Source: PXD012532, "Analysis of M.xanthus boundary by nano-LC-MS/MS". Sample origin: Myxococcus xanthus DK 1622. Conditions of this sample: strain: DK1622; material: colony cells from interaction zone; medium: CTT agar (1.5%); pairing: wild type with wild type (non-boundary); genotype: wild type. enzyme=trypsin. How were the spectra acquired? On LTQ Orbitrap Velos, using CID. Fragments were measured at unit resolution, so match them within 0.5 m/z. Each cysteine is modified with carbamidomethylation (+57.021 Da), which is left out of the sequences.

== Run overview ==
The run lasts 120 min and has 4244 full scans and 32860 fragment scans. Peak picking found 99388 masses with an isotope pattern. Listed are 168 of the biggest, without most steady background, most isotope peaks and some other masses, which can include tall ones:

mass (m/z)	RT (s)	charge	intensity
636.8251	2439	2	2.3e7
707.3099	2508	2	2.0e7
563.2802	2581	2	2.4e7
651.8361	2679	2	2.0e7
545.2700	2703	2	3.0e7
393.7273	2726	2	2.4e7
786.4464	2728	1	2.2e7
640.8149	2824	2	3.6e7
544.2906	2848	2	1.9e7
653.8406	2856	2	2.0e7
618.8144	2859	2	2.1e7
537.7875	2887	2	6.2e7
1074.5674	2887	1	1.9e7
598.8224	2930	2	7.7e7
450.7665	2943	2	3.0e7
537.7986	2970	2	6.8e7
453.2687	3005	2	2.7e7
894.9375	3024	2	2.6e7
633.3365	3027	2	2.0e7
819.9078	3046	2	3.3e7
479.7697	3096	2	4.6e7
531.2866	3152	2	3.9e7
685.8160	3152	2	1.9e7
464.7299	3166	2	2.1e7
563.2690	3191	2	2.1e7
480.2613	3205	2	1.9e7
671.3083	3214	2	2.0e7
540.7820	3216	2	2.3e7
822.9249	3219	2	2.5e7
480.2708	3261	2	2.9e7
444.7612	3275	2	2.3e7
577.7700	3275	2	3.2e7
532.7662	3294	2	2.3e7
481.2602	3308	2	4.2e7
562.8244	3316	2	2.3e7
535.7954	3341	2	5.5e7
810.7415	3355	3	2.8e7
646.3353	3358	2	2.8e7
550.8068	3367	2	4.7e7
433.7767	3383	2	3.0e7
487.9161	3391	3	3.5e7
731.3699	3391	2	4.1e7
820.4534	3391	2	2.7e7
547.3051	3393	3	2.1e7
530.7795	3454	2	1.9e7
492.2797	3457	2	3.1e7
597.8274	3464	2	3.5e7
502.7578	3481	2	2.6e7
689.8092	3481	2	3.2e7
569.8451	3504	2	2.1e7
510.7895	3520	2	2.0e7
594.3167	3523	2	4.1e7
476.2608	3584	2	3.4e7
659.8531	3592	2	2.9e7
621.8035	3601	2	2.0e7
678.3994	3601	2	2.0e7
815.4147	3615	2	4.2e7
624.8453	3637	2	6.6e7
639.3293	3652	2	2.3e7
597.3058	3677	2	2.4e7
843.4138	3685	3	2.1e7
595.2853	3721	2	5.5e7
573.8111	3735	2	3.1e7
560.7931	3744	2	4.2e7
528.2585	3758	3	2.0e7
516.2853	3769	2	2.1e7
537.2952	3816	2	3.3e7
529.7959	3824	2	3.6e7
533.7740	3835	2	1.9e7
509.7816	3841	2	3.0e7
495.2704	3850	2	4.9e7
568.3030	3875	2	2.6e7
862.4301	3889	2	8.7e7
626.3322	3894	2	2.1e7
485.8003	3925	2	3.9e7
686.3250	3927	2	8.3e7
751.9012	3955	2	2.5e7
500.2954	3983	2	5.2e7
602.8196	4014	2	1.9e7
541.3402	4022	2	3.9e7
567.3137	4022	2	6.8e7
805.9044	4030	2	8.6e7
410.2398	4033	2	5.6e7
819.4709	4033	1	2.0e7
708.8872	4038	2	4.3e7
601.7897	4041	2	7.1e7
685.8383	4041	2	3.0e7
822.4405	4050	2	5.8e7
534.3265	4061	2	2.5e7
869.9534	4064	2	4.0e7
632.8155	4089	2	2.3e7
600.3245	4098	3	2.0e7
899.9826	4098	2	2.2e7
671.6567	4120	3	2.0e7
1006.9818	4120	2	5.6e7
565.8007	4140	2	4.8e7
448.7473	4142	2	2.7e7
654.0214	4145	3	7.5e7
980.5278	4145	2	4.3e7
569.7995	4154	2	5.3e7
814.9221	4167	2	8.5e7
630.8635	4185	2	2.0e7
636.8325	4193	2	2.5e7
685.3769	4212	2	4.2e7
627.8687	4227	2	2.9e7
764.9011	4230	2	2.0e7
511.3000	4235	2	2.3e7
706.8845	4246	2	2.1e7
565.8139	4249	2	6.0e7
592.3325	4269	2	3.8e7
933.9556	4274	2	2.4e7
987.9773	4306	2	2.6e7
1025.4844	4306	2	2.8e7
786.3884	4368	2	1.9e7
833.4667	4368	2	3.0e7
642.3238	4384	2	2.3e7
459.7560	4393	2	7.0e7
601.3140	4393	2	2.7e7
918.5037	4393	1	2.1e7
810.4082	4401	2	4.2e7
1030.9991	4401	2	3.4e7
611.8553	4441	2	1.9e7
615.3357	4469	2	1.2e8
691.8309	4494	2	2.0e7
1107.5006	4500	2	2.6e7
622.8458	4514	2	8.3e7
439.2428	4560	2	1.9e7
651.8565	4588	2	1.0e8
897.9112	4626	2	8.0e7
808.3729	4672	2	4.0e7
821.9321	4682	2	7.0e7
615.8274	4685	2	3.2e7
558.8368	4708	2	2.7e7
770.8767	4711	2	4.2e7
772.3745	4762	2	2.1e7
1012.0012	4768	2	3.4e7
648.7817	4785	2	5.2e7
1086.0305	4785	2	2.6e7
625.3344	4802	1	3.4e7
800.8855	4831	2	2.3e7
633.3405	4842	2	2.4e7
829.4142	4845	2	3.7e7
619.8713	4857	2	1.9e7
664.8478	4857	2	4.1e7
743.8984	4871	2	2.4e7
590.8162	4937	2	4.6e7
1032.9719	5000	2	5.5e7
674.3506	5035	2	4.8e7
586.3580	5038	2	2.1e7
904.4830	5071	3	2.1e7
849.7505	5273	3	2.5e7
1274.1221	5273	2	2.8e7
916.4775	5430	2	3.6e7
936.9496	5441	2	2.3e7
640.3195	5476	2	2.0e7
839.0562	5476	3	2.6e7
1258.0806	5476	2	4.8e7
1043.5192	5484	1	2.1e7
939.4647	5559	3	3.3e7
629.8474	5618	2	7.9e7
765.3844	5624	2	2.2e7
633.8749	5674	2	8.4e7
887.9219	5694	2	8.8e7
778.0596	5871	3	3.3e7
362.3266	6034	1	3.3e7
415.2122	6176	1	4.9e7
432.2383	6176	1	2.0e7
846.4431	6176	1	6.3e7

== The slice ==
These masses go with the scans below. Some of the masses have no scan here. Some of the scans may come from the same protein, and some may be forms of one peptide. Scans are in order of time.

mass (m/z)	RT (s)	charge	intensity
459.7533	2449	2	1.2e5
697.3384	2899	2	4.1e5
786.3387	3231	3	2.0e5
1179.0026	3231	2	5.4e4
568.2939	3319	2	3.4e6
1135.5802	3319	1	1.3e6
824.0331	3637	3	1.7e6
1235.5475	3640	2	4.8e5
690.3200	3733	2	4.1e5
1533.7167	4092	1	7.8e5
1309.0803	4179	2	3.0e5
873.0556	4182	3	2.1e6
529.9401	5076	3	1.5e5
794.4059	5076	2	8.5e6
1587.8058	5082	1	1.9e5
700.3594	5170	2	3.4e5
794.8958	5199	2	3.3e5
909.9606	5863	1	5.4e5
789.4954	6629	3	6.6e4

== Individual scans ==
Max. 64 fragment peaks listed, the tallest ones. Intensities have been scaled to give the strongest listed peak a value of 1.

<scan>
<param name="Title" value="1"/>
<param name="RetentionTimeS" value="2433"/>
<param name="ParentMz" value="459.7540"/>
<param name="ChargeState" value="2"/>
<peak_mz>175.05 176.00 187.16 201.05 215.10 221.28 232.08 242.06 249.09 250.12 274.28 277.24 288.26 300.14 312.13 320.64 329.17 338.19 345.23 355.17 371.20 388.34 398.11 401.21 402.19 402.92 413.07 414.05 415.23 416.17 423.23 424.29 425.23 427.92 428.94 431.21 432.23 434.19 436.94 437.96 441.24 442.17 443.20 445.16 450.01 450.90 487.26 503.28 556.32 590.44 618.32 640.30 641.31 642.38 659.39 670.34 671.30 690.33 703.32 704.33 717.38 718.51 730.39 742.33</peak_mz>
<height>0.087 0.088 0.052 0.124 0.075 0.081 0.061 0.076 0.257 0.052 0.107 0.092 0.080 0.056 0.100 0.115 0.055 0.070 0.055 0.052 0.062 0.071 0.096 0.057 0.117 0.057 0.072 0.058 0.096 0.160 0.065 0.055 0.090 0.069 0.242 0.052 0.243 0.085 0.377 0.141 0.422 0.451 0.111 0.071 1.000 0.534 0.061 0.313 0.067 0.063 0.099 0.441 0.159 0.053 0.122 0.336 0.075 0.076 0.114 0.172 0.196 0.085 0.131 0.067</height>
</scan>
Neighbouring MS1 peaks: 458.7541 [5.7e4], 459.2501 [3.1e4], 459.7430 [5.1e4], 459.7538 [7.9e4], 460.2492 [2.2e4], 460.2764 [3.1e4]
Peptide: TSAGVAGSLR, 0.99
From: Flagellar motor protein (MXAN_4440, Q1D412)
Fragment matches:
ion	m/z
y1+	175.05
a3+	232.08
b3-H2O+	242.06
y2+	288.26
b5-H2O+	398.11
y4-NH3+	415.23
b5+	416.17
y4+	432.23
b6+	487.26
y5+	503.28
y7+	659.39
y8+	730.39

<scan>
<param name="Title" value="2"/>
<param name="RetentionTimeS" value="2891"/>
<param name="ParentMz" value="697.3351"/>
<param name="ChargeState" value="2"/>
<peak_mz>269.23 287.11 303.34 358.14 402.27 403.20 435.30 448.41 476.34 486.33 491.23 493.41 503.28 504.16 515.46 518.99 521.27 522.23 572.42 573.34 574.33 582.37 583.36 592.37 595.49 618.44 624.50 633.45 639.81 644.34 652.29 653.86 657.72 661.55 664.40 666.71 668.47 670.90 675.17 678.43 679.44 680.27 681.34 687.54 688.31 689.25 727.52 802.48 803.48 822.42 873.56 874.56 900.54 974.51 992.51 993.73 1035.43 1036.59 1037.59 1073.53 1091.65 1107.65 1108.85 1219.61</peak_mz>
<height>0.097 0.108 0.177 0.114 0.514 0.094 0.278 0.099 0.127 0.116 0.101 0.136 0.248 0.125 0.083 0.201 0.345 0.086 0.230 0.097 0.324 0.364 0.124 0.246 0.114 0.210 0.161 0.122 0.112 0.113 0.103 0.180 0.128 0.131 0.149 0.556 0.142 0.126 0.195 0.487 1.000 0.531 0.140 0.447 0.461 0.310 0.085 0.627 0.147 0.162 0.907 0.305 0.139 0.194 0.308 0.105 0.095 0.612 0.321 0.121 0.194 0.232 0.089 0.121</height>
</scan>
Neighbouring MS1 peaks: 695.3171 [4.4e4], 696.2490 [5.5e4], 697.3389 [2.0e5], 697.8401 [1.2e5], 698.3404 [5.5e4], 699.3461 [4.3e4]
Peptide: GTQAYADDGIVQR, 0.99
From: Delta-aminolevulinic acid dehydratase (hemB, Q1D4Z5)
Fragment matches:
ion	m/z
b3-H2O+	269.23
b3+	287.11
y2+	303.34
b4+	358.14
y3+	402.27
y3+ isotope	403.20
a5+	493.41
b5-H2O+	503.28
y4+	515.46
y9++	518.99
b5+	521.27
b5+ isotope	522.23
y5+	572.42
y5+ isotope	573.34
b6-H2O+	574.33
b6+	592.37
y11++	618.44
y6+	687.54
p-H2O++	688.31
y7+	802.48
y7+ isotope	803.48
b8+	822.42
y8+	873.56
y8+ isotope	874.56
b10-H2O+	974.51
b10+	992.51
y9+	1036.59
y9+ isotope	1037.59
b11-H2O+	1073.53
b11+	1091.65
y10+	1107.65
y10+ isotope	1108.85
b12+	1219.61

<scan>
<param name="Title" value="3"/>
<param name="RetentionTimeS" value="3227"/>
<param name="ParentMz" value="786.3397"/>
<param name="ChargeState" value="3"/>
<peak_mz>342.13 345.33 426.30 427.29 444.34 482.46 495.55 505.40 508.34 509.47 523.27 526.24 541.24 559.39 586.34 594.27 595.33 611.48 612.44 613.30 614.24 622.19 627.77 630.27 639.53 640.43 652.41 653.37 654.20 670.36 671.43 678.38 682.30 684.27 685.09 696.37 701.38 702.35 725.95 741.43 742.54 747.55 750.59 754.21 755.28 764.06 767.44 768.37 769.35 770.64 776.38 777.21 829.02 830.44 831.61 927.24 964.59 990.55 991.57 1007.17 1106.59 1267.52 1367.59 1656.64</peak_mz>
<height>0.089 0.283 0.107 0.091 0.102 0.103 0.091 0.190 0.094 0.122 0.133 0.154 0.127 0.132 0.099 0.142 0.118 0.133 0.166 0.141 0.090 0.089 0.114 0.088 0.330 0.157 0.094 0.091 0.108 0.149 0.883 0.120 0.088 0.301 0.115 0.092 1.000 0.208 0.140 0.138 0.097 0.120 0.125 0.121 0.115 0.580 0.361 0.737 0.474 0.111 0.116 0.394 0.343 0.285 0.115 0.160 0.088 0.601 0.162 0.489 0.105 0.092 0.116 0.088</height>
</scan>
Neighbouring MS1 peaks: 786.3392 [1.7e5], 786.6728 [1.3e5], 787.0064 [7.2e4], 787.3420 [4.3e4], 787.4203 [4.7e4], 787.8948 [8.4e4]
Peptide: VIHPDECIDCGACEPVCPTK, 0.90
From: Ferredoxin (MXAN_3051, Q1D7W4)
Fragment matches:
ion	m/z
y3+	345.33
b7++	426.30
y4+	505.40
y5-H2O+	586.34
b10-H2O++	611.48
b12++	684.27
y6+	701.38
y6+ isotope	702.35
y13++	754.21
b13++	764.06
b14++	829.02
y7+	830.44
y7+ isotope	831.61
b16++	927.24
b8+	964.59
y8+	990.55
y8+ isotope	991.57
b17++	1007.17
b12+	1367.59
b14+	1656.64

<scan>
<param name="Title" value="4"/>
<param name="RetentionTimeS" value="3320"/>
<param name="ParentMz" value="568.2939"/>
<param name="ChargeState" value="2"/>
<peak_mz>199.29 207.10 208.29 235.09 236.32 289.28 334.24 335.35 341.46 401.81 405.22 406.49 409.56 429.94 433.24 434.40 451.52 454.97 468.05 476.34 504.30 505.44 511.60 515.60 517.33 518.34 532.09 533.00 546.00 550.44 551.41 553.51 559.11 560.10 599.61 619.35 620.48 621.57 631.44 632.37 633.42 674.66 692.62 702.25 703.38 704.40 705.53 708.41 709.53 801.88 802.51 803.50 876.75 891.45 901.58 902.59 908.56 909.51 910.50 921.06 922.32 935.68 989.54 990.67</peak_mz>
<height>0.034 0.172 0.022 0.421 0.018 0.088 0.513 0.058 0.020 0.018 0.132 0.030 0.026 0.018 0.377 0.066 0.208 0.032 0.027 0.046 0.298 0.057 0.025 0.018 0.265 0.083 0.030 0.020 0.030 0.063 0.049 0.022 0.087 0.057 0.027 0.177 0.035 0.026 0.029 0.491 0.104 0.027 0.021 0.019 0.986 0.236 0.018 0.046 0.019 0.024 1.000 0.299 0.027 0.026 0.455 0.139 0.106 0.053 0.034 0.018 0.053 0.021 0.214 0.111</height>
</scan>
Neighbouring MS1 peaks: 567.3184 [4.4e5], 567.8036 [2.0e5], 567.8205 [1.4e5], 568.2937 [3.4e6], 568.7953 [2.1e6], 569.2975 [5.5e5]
Peptide: AYVVADPCIK, 0.99
From: Ferredoxin (MXAN_3051, Q1D7W4)
Fragment matches:
ion	m/z
a2+	207.10
b2+	235.09
b3+	334.24
a4+	405.22
b4+	433.24
b4+ isotope	434.40
y8++	451.52
a5+	476.34
b5+	504.30
b5+ isotope	505.44
y4+	517.33
y4+ isotope	518.34
p-H2O++	559.11
b6+	619.35
b6+ isotope	620.48
y5+	632.37
y5+ isotope	633.42
y6+	703.38
y6+ isotope	704.40
y7+	802.51
y7+ isotope	803.50
y8+	901.58
y8+ isotope	902.59
b9+	989.54
b9+ isotope	990.67

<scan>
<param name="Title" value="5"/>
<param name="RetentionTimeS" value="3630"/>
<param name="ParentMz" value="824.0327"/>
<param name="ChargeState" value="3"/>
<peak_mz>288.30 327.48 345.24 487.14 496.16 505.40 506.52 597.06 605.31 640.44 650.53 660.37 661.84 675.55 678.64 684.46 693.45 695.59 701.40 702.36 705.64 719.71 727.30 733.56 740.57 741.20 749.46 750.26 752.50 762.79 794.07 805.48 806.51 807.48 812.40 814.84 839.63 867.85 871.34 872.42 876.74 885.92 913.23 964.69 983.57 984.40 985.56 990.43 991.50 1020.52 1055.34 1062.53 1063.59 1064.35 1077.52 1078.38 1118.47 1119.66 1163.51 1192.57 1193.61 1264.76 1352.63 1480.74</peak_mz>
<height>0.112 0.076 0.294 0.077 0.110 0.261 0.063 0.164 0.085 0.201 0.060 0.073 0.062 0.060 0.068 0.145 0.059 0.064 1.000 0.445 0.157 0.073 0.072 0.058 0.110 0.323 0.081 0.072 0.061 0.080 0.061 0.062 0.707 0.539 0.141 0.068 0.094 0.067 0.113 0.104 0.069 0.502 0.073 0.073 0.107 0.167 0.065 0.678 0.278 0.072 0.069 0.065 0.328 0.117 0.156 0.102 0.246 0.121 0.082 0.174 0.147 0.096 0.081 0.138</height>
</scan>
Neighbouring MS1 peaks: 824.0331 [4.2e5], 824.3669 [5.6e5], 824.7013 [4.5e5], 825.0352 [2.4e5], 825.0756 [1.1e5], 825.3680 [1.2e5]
Against scan 3, the neutral mass is about 113.08 Da heavier. Shared peaks include that scan's y3+, y4+, y6+ and y8+. Moved by the same mass, divided by the ion's charge: scan 3's b8+ to 1077.52 (b9+ here), b12+ to 1480.74 (b13+ here), b12++ to 741.20 (b13++ here), b16++ to 983.57 (b17++ here), b17++ to 1063.59 (b18++ here).
Peptide: LVIHPDECIDCGACEPVCPTK, 0.99
From: Ferredoxin (MXAN_3051, Q1D7W4)
Fragment matches:
ion	m/z
y3+	345.24
y4+	505.40
y4+ isotope	506.52
b10++	597.06
b6+	675.55
y6+	701.40
y6+ isotope	702.36
b12++	705.64
b13++	741.20
b17++	983.57
y8+	990.43
y8+ isotope	991.50
b18++	1063.59
b9+	1077.52
b9+ isotope	1078.38
y10+	1118.47
y10+ isotope	1119.66
b10+	1192.57
b10+ isotope	1193.61
b11+	1352.63
b13+	1480.74

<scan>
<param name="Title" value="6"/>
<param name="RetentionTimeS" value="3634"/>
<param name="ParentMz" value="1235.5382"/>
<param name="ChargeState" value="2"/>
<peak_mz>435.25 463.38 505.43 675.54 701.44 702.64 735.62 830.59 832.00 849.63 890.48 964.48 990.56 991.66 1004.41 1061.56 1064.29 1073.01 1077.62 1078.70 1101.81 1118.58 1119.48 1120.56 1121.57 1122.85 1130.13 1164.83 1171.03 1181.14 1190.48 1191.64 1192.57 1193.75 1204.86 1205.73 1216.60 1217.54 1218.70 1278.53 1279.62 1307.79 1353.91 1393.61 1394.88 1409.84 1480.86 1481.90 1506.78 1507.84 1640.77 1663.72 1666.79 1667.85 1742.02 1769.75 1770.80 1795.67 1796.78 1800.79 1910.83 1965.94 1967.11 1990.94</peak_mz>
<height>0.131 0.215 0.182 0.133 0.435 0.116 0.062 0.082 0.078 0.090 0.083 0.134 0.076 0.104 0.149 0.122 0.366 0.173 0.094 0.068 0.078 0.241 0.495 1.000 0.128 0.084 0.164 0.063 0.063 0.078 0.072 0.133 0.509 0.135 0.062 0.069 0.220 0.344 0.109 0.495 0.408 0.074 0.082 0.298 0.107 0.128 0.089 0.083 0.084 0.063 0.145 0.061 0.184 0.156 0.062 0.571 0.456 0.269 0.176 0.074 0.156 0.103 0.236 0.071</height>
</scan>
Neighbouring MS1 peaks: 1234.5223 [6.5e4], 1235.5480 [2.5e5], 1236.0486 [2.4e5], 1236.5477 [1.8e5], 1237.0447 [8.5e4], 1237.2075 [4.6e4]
The same neutral mass as scan 5, at another charge and at about the same time. The peaks in common include scan 5's b6+, b9+, b10+, b13+, y4+, y6+, y8+ and y10+.
Peptide: LVIHPDECIDCGACEPVCPTK, 0.99
From: Ferredoxin (MXAN_3051, Q1D7W4)
Fragment matches:
ion	m/z
b4+	463.38
y4+	505.43
b6+	675.54
y6+	701.44
y7+	830.59
b8+	964.48
y8+	990.56
y17++	1004.41
y9+	1061.56
y18++	1073.01
b9+	1077.62
b9+ isotope	1078.70
y10+	1118.58
y19-H2O++	1120.56
b10+	1192.57
b10+ isotope	1193.75
y11+	1278.53
y11+ isotope	1279.62
y12+	1393.61
b13+	1480.86
b13+ isotope	1481.90
y13+	1506.78
y13+ isotope	1507.84
b14+	1640.77
y14+	1666.79
y14+ isotope	1667.85
b15+	1769.75
b15+ isotope	1770.80
y15+	1795.67
y15+ isotope	1796.78
y16+	1910.83
b17+	1965.94
y17-NH3+	1990.94

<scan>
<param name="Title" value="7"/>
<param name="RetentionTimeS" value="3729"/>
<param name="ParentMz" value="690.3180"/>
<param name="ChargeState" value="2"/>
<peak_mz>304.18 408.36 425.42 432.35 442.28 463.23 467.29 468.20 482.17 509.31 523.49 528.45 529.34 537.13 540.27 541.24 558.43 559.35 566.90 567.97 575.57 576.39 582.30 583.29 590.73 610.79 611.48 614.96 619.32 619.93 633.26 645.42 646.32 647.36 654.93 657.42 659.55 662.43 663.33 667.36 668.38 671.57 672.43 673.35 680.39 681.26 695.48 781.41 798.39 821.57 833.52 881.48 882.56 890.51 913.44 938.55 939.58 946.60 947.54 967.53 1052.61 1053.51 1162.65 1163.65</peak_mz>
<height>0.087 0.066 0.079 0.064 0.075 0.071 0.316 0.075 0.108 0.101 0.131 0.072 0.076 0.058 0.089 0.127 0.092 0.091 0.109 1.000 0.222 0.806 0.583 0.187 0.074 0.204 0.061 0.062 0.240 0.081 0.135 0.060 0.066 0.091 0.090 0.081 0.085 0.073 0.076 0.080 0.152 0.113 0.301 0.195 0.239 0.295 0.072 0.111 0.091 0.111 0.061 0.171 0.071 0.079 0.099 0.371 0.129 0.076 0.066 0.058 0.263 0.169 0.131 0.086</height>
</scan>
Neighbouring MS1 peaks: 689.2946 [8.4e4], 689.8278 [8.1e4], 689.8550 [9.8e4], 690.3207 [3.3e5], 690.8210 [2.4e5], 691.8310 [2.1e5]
Peptide: AAGQNGWIDYER, 0.99
From: Delta-aminolevulinic acid dehydratase (hemB, Q1D4Z5)
Fragment matches:
ion	m/z
y2+	304.18
y6-H2O++	432.35
b5+	442.28
y3+	467.29
y3+ isotope	468.20
b6-NH3+	482.17
y4+	582.30
y4+ isotope	583.29
y9++	590.73
y10++	619.32
y11++	654.93
b7-H2O+	667.36
b7-NH3+	668.38
p-H2O++	681.26
y5+	695.48
b8-NH3+	781.41
b8+	798.39
y6+	881.48
y6+ isotope	882.56
b9+	913.44
y7+	938.55
y7+ isotope	939.58
y8+	1052.61
y8+ isotope	1053.51

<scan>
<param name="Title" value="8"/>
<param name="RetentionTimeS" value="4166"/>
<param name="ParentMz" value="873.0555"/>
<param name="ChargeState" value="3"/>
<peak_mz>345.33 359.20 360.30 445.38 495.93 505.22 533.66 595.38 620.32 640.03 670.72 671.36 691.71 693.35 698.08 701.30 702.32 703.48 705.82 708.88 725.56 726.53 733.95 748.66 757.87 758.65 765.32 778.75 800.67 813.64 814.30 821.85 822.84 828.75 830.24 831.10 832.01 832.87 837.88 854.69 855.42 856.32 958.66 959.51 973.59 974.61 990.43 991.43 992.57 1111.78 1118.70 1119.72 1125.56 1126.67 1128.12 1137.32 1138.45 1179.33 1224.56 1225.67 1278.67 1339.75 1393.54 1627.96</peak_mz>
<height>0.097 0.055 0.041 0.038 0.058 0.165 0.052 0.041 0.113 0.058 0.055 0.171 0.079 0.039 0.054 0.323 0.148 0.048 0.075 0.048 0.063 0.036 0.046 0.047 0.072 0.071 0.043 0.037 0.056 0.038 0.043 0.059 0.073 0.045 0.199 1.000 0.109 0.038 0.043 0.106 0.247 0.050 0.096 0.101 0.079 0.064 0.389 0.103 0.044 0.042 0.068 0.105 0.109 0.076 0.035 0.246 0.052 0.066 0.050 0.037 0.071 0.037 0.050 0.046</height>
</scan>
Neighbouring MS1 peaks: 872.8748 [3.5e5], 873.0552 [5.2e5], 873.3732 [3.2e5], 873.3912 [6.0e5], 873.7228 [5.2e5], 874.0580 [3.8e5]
Compared with scan 5, this peptide measures about 147.07 Da heavier. Shared peaks include scan 5's y3+, y4+, y6+ and y8+. Moved by the same mass, divided by the ion's charge: that scan's b9+ to 1224.56 (b10+ here), b10+ to 1339.75 (b11+ here), b12++ to 778.75 (b13++ here), b13++ to 814.30 (b14++ here), b18++ to 1137.32 (b19++ here).
Peptide: FLVIHPDECIDCGACEPVCPTK, 0.99
From: Ferredoxin (MXAN_3051, Q1D7W4)
Fragment matches:
ion	m/z
y3+	345.33
y8++	495.93
y4+	505.22
y11++	640.03
y6+	701.30
y6+ isotope	702.32
b13++	778.75
b14++	814.30
y7+	830.24
b16++	958.66
y8+	990.43
y8+ isotope	991.43
b19++	1137.32
y20++	1179.33
b10+	1224.56
b10+ isotope	1225.67
y11+	1278.67
b11+	1339.75
y12+	1393.54

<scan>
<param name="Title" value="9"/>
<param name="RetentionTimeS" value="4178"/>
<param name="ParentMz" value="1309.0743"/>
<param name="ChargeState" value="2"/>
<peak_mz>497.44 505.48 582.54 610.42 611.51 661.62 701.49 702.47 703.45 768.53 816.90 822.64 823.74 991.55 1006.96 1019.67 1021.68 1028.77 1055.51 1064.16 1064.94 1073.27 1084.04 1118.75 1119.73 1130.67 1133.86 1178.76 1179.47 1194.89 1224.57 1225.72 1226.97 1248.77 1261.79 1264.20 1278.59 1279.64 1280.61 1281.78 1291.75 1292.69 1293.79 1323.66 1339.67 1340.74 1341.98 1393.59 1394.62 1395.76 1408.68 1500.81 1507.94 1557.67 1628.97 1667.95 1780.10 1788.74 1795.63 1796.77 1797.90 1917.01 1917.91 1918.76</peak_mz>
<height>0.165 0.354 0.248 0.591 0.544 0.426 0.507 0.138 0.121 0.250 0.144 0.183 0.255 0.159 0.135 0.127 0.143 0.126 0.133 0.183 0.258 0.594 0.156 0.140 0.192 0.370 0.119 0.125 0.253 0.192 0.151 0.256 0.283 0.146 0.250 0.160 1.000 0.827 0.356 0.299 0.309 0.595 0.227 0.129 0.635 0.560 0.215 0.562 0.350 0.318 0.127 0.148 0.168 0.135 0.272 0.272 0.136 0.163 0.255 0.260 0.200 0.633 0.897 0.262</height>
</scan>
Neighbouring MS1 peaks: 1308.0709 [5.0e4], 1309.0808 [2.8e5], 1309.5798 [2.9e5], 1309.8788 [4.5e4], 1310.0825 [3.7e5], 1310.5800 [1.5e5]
Same neutral mass as scan 8, in a different charge state and at about the same time. Shared peaks include that scan's b10+, b11+, y4+, y6+, y11+ and y12+.
Peptide: FLVIHPDECIDCGACEPVCPTK, 0.90
From: Ferredoxin (MXAN_3051, Q1D7W4)
Fragment matches:
ion	m/z
y4+	505.48
b5+	610.42
y6+	701.49
y6+ isotope	702.47
b7+	822.64
y18-H2O++	1064.16
y18++	1073.27
y10+	1118.75
b10+	1224.57
y11+	1278.59
y11+ isotope	1279.64
b11+	1339.67
b11+ isotope	1340.74
y12+	1393.59
y12+ isotope	1394.62
y15+	1795.63
y15+ isotope	1796.77

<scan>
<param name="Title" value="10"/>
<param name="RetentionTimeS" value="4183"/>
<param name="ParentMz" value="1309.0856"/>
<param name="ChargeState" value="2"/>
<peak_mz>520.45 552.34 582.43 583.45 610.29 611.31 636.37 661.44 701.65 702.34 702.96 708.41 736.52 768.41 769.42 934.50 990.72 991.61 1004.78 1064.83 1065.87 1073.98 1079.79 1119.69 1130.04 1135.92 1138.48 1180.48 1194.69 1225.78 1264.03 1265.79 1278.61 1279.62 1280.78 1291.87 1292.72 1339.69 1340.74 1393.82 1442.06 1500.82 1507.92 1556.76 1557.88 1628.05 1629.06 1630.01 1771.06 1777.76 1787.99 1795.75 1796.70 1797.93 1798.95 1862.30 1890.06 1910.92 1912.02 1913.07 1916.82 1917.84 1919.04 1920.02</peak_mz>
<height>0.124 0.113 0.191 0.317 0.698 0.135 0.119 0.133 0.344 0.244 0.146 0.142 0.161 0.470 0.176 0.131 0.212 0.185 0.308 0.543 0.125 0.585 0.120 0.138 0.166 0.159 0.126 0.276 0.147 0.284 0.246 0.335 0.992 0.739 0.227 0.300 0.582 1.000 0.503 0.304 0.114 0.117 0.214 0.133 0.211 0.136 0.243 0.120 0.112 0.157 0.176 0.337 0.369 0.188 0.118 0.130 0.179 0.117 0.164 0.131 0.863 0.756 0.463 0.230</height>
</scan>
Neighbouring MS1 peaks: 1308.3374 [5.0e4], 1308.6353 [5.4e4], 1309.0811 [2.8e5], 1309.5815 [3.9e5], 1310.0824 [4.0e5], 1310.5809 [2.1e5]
Same precursor as scan 9 and at about the same time. Recurring here: that scan's b5+, b11+, y11+ and y15+.
Peptide: FLVIHPDECIDCGACEPVCPTK, 0.90
From: Ferredoxin (MXAN_3051, Q1D7W4)
Fragment matches:
ion	m/z
a5+	582.43
b5+	610.29
b5+ isotope	611.31
b8-NH3+	934.50
y17++	1004.78
y11+	1278.61
y11+ isotope	1279.62
b11+	1339.69
b11+ isotope	1340.74
b13+	1556.76
y15-H2O+	1777.76
y15+	1795.75
y15+ isotope	1796.70
y16+	1910.92
y16+ isotope	1912.02
b16+	1916.82
b16+ isotope	1917.84

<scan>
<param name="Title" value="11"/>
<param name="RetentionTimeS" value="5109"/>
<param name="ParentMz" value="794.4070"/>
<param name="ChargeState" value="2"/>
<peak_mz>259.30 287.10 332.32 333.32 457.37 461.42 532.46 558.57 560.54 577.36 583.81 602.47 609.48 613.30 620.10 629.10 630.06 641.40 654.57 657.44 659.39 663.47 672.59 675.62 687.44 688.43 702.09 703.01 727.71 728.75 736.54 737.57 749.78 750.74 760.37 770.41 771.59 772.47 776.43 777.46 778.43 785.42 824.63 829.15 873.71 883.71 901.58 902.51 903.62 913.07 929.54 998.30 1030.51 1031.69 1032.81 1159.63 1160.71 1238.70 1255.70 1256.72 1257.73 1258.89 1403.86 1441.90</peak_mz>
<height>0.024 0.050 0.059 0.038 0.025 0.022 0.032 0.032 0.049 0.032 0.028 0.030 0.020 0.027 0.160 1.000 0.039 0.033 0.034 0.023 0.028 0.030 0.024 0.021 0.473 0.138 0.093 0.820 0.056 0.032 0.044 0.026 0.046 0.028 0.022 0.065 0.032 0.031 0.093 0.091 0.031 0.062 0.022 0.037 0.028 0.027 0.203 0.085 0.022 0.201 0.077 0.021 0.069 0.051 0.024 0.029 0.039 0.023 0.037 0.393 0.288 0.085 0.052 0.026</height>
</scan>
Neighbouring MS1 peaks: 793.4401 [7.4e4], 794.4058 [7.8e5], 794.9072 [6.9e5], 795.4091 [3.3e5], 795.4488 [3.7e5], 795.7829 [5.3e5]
Peptide: AIFPETELPEQWK, 0.99
From: Ferredoxin (MXAN_3051, Q1D7W4)
Fragment matches:
ion	m/z
b3+	332.32
y2+	333.32
y3+	461.42
y10-H2O++	620.10
y10++	629.10
b6-H2O+	641.40
b6+	659.39
y5+	687.44
y5+ isotope	688.43
b7-H2O+	770.41
b7-H2O+ isotope	771.59
b8+	901.58
b8+ isotope	902.51
y7+	929.54
y9+	1159.63
b11+	1255.70
y10+	1256.72
y10+ isotope	1257.73
y11+	1403.86
b12+	1441.90

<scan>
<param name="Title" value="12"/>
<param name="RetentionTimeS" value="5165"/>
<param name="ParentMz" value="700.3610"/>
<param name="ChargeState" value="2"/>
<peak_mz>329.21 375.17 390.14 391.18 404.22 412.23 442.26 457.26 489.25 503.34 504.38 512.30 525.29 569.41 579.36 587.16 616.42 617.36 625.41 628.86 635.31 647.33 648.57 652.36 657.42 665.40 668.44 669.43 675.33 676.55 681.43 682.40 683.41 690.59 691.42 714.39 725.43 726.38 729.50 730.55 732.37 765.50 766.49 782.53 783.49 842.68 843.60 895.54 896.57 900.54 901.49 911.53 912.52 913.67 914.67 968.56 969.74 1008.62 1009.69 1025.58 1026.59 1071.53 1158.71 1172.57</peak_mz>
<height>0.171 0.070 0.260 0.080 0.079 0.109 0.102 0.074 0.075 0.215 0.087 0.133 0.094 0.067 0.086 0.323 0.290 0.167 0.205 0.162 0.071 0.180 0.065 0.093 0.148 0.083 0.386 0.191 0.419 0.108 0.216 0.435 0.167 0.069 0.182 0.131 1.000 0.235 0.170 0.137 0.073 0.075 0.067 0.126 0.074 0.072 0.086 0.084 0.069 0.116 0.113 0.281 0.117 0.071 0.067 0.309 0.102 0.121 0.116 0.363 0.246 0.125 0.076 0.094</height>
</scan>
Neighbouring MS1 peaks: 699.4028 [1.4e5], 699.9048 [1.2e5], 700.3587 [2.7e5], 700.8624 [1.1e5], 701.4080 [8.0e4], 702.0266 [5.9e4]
Peptide: AGVFGGWGPELGPR, 0.99
From: Flagellar motor protein (MXAN_4440, Q1D412)
Fragment matches:
ion	m/z
y3+	329.21
b4+	375.17
a5+	404.22
y4+	442.26
b6+	489.25
y11++	587.16
a7+	647.33
b7-H2O+	657.42
y6+	668.44
y6+ isotope	669.43
b7+	675.33
p-H2O++	691.42
b8-H2O+	714.39
y7+	725.43
y7+ isotope	726.38
b8+	732.37
y8+	911.53
y8+ isotope	912.52
y9+	968.56
y9+ isotope	969.74
y10+	1025.58
y10+ isotope	1026.59
b11+	1071.53
y11+	1172.57

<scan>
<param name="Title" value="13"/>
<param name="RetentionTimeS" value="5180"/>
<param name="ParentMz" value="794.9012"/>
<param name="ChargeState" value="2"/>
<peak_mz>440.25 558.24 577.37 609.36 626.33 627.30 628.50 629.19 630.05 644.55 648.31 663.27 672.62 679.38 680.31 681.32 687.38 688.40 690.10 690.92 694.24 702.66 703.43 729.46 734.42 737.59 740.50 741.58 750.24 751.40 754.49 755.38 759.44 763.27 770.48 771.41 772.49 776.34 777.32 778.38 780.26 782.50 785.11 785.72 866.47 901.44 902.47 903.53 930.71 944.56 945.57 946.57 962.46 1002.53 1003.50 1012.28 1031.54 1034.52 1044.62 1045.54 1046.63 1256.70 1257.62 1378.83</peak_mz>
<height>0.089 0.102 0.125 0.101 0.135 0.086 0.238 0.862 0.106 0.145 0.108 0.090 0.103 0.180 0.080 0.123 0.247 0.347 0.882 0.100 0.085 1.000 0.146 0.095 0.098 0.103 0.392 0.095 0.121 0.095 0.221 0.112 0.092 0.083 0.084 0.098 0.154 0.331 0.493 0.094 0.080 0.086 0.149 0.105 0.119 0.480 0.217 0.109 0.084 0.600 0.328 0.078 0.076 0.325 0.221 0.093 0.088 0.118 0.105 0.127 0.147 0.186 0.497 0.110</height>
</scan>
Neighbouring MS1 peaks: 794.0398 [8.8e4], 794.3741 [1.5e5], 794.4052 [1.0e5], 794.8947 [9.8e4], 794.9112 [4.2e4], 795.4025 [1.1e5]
Peptide: AIFPETELPEQ(+0.98)WK, 0.90
From: Ferredoxin (MXAN_3051, Q1D7W4)
Fragment matches:
ion	m/z
b5+	558.24
y10++	629.19
y5+	688.40
y12++	759.44
b7-H2O+	770.48
b8+	901.44
b8+ isotope	902.47
y7+	930.71
y8+	1031.54
b11+	1256.70
y10+	1257.62

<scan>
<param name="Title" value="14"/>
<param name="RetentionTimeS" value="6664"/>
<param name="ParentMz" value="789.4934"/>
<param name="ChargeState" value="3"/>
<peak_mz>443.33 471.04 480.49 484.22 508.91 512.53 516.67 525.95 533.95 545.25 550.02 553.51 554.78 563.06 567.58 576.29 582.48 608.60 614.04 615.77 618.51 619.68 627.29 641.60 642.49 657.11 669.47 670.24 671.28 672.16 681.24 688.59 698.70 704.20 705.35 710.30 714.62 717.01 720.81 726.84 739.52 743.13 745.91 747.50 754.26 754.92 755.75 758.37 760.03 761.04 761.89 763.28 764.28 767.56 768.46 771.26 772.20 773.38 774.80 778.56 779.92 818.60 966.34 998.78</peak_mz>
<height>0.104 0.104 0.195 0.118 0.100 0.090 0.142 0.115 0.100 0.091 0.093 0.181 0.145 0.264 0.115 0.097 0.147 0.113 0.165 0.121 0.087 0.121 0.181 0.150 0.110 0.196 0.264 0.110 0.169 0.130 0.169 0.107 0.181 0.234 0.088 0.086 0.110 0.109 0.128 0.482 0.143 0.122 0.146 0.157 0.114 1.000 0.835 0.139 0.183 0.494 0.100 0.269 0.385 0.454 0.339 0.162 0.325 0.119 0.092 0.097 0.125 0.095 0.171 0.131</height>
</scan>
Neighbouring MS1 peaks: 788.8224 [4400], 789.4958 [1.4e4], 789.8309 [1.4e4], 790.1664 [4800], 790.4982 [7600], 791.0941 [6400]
Peptide: unknown

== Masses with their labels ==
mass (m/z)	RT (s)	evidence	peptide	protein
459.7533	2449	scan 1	TSAGVAGSLR	Flagellar motor protein (Q1D412)
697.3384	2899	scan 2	GTQAYADDGIVQR	hemB
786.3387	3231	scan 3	VIHPDECIDCGACEPVCPTK	Ferredoxin (Q1D7W4)
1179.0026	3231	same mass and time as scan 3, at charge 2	VIHPDECIDCGACEPVCPTK	Ferredoxin (Q1D7W4)
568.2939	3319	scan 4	AYVVADPCIK	Ferredoxin (Q1D7W4)
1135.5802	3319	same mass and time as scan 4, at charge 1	AYVVADPCIK	Ferredoxin (Q1D7W4)
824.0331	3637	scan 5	LVIHPDECIDCGACEPVCPTK	Ferredoxin (Q1D7W4)
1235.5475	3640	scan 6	LVIHPDECIDCGACEPVCPTK	Ferredoxin (Q1D7W4)
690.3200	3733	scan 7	AAGQNGWIDYER	hemB
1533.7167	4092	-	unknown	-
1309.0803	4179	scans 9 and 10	FLVIHPDECIDCGACEPVCPTK	Ferredoxin (Q1D7W4)
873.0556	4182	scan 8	FLVIHPDECIDCGACEPVCPTK	Ferredoxin (Q1D7W4)
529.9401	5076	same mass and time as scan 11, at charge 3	AIFPETELPEQWK	Ferredoxin (Q1D7W4)
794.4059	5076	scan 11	AIFPETELPEQWK	Ferredoxin (Q1D7W4)
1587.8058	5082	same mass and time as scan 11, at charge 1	AIFPETELPEQWK	Ferredoxin (Q1D7W4)
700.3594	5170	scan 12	AGVFGGWGPELGPR	Flagellar motor protein (Q1D412)
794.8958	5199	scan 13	AIFPETELPEQ(+0.98)WK	Ferredoxin (Q1D7W4)
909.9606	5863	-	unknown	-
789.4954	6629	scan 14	unknown	-

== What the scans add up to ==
- Scans 1 and 12: 2 peptides of Flagellar motor protein (MXAN_4440, Q1D412). These scans cover residues 800-809 and 853-866 of its 1198 residues.
- Scans 2 and 7: 2 peptides of Delta-aminolevulinic acid dehydratase (hemB, Q1D4Z5). These scans cover residues 102-114 and 295-306 of its 335 residues.
- Scans 3, 4, 5, 6, 8, 9, 10, 11 and 13: 5 peptides of Ferredoxin (MXAN_3051, Q1D7W4). These scans cover residues 2-11 and 32-66 of its 111 residues.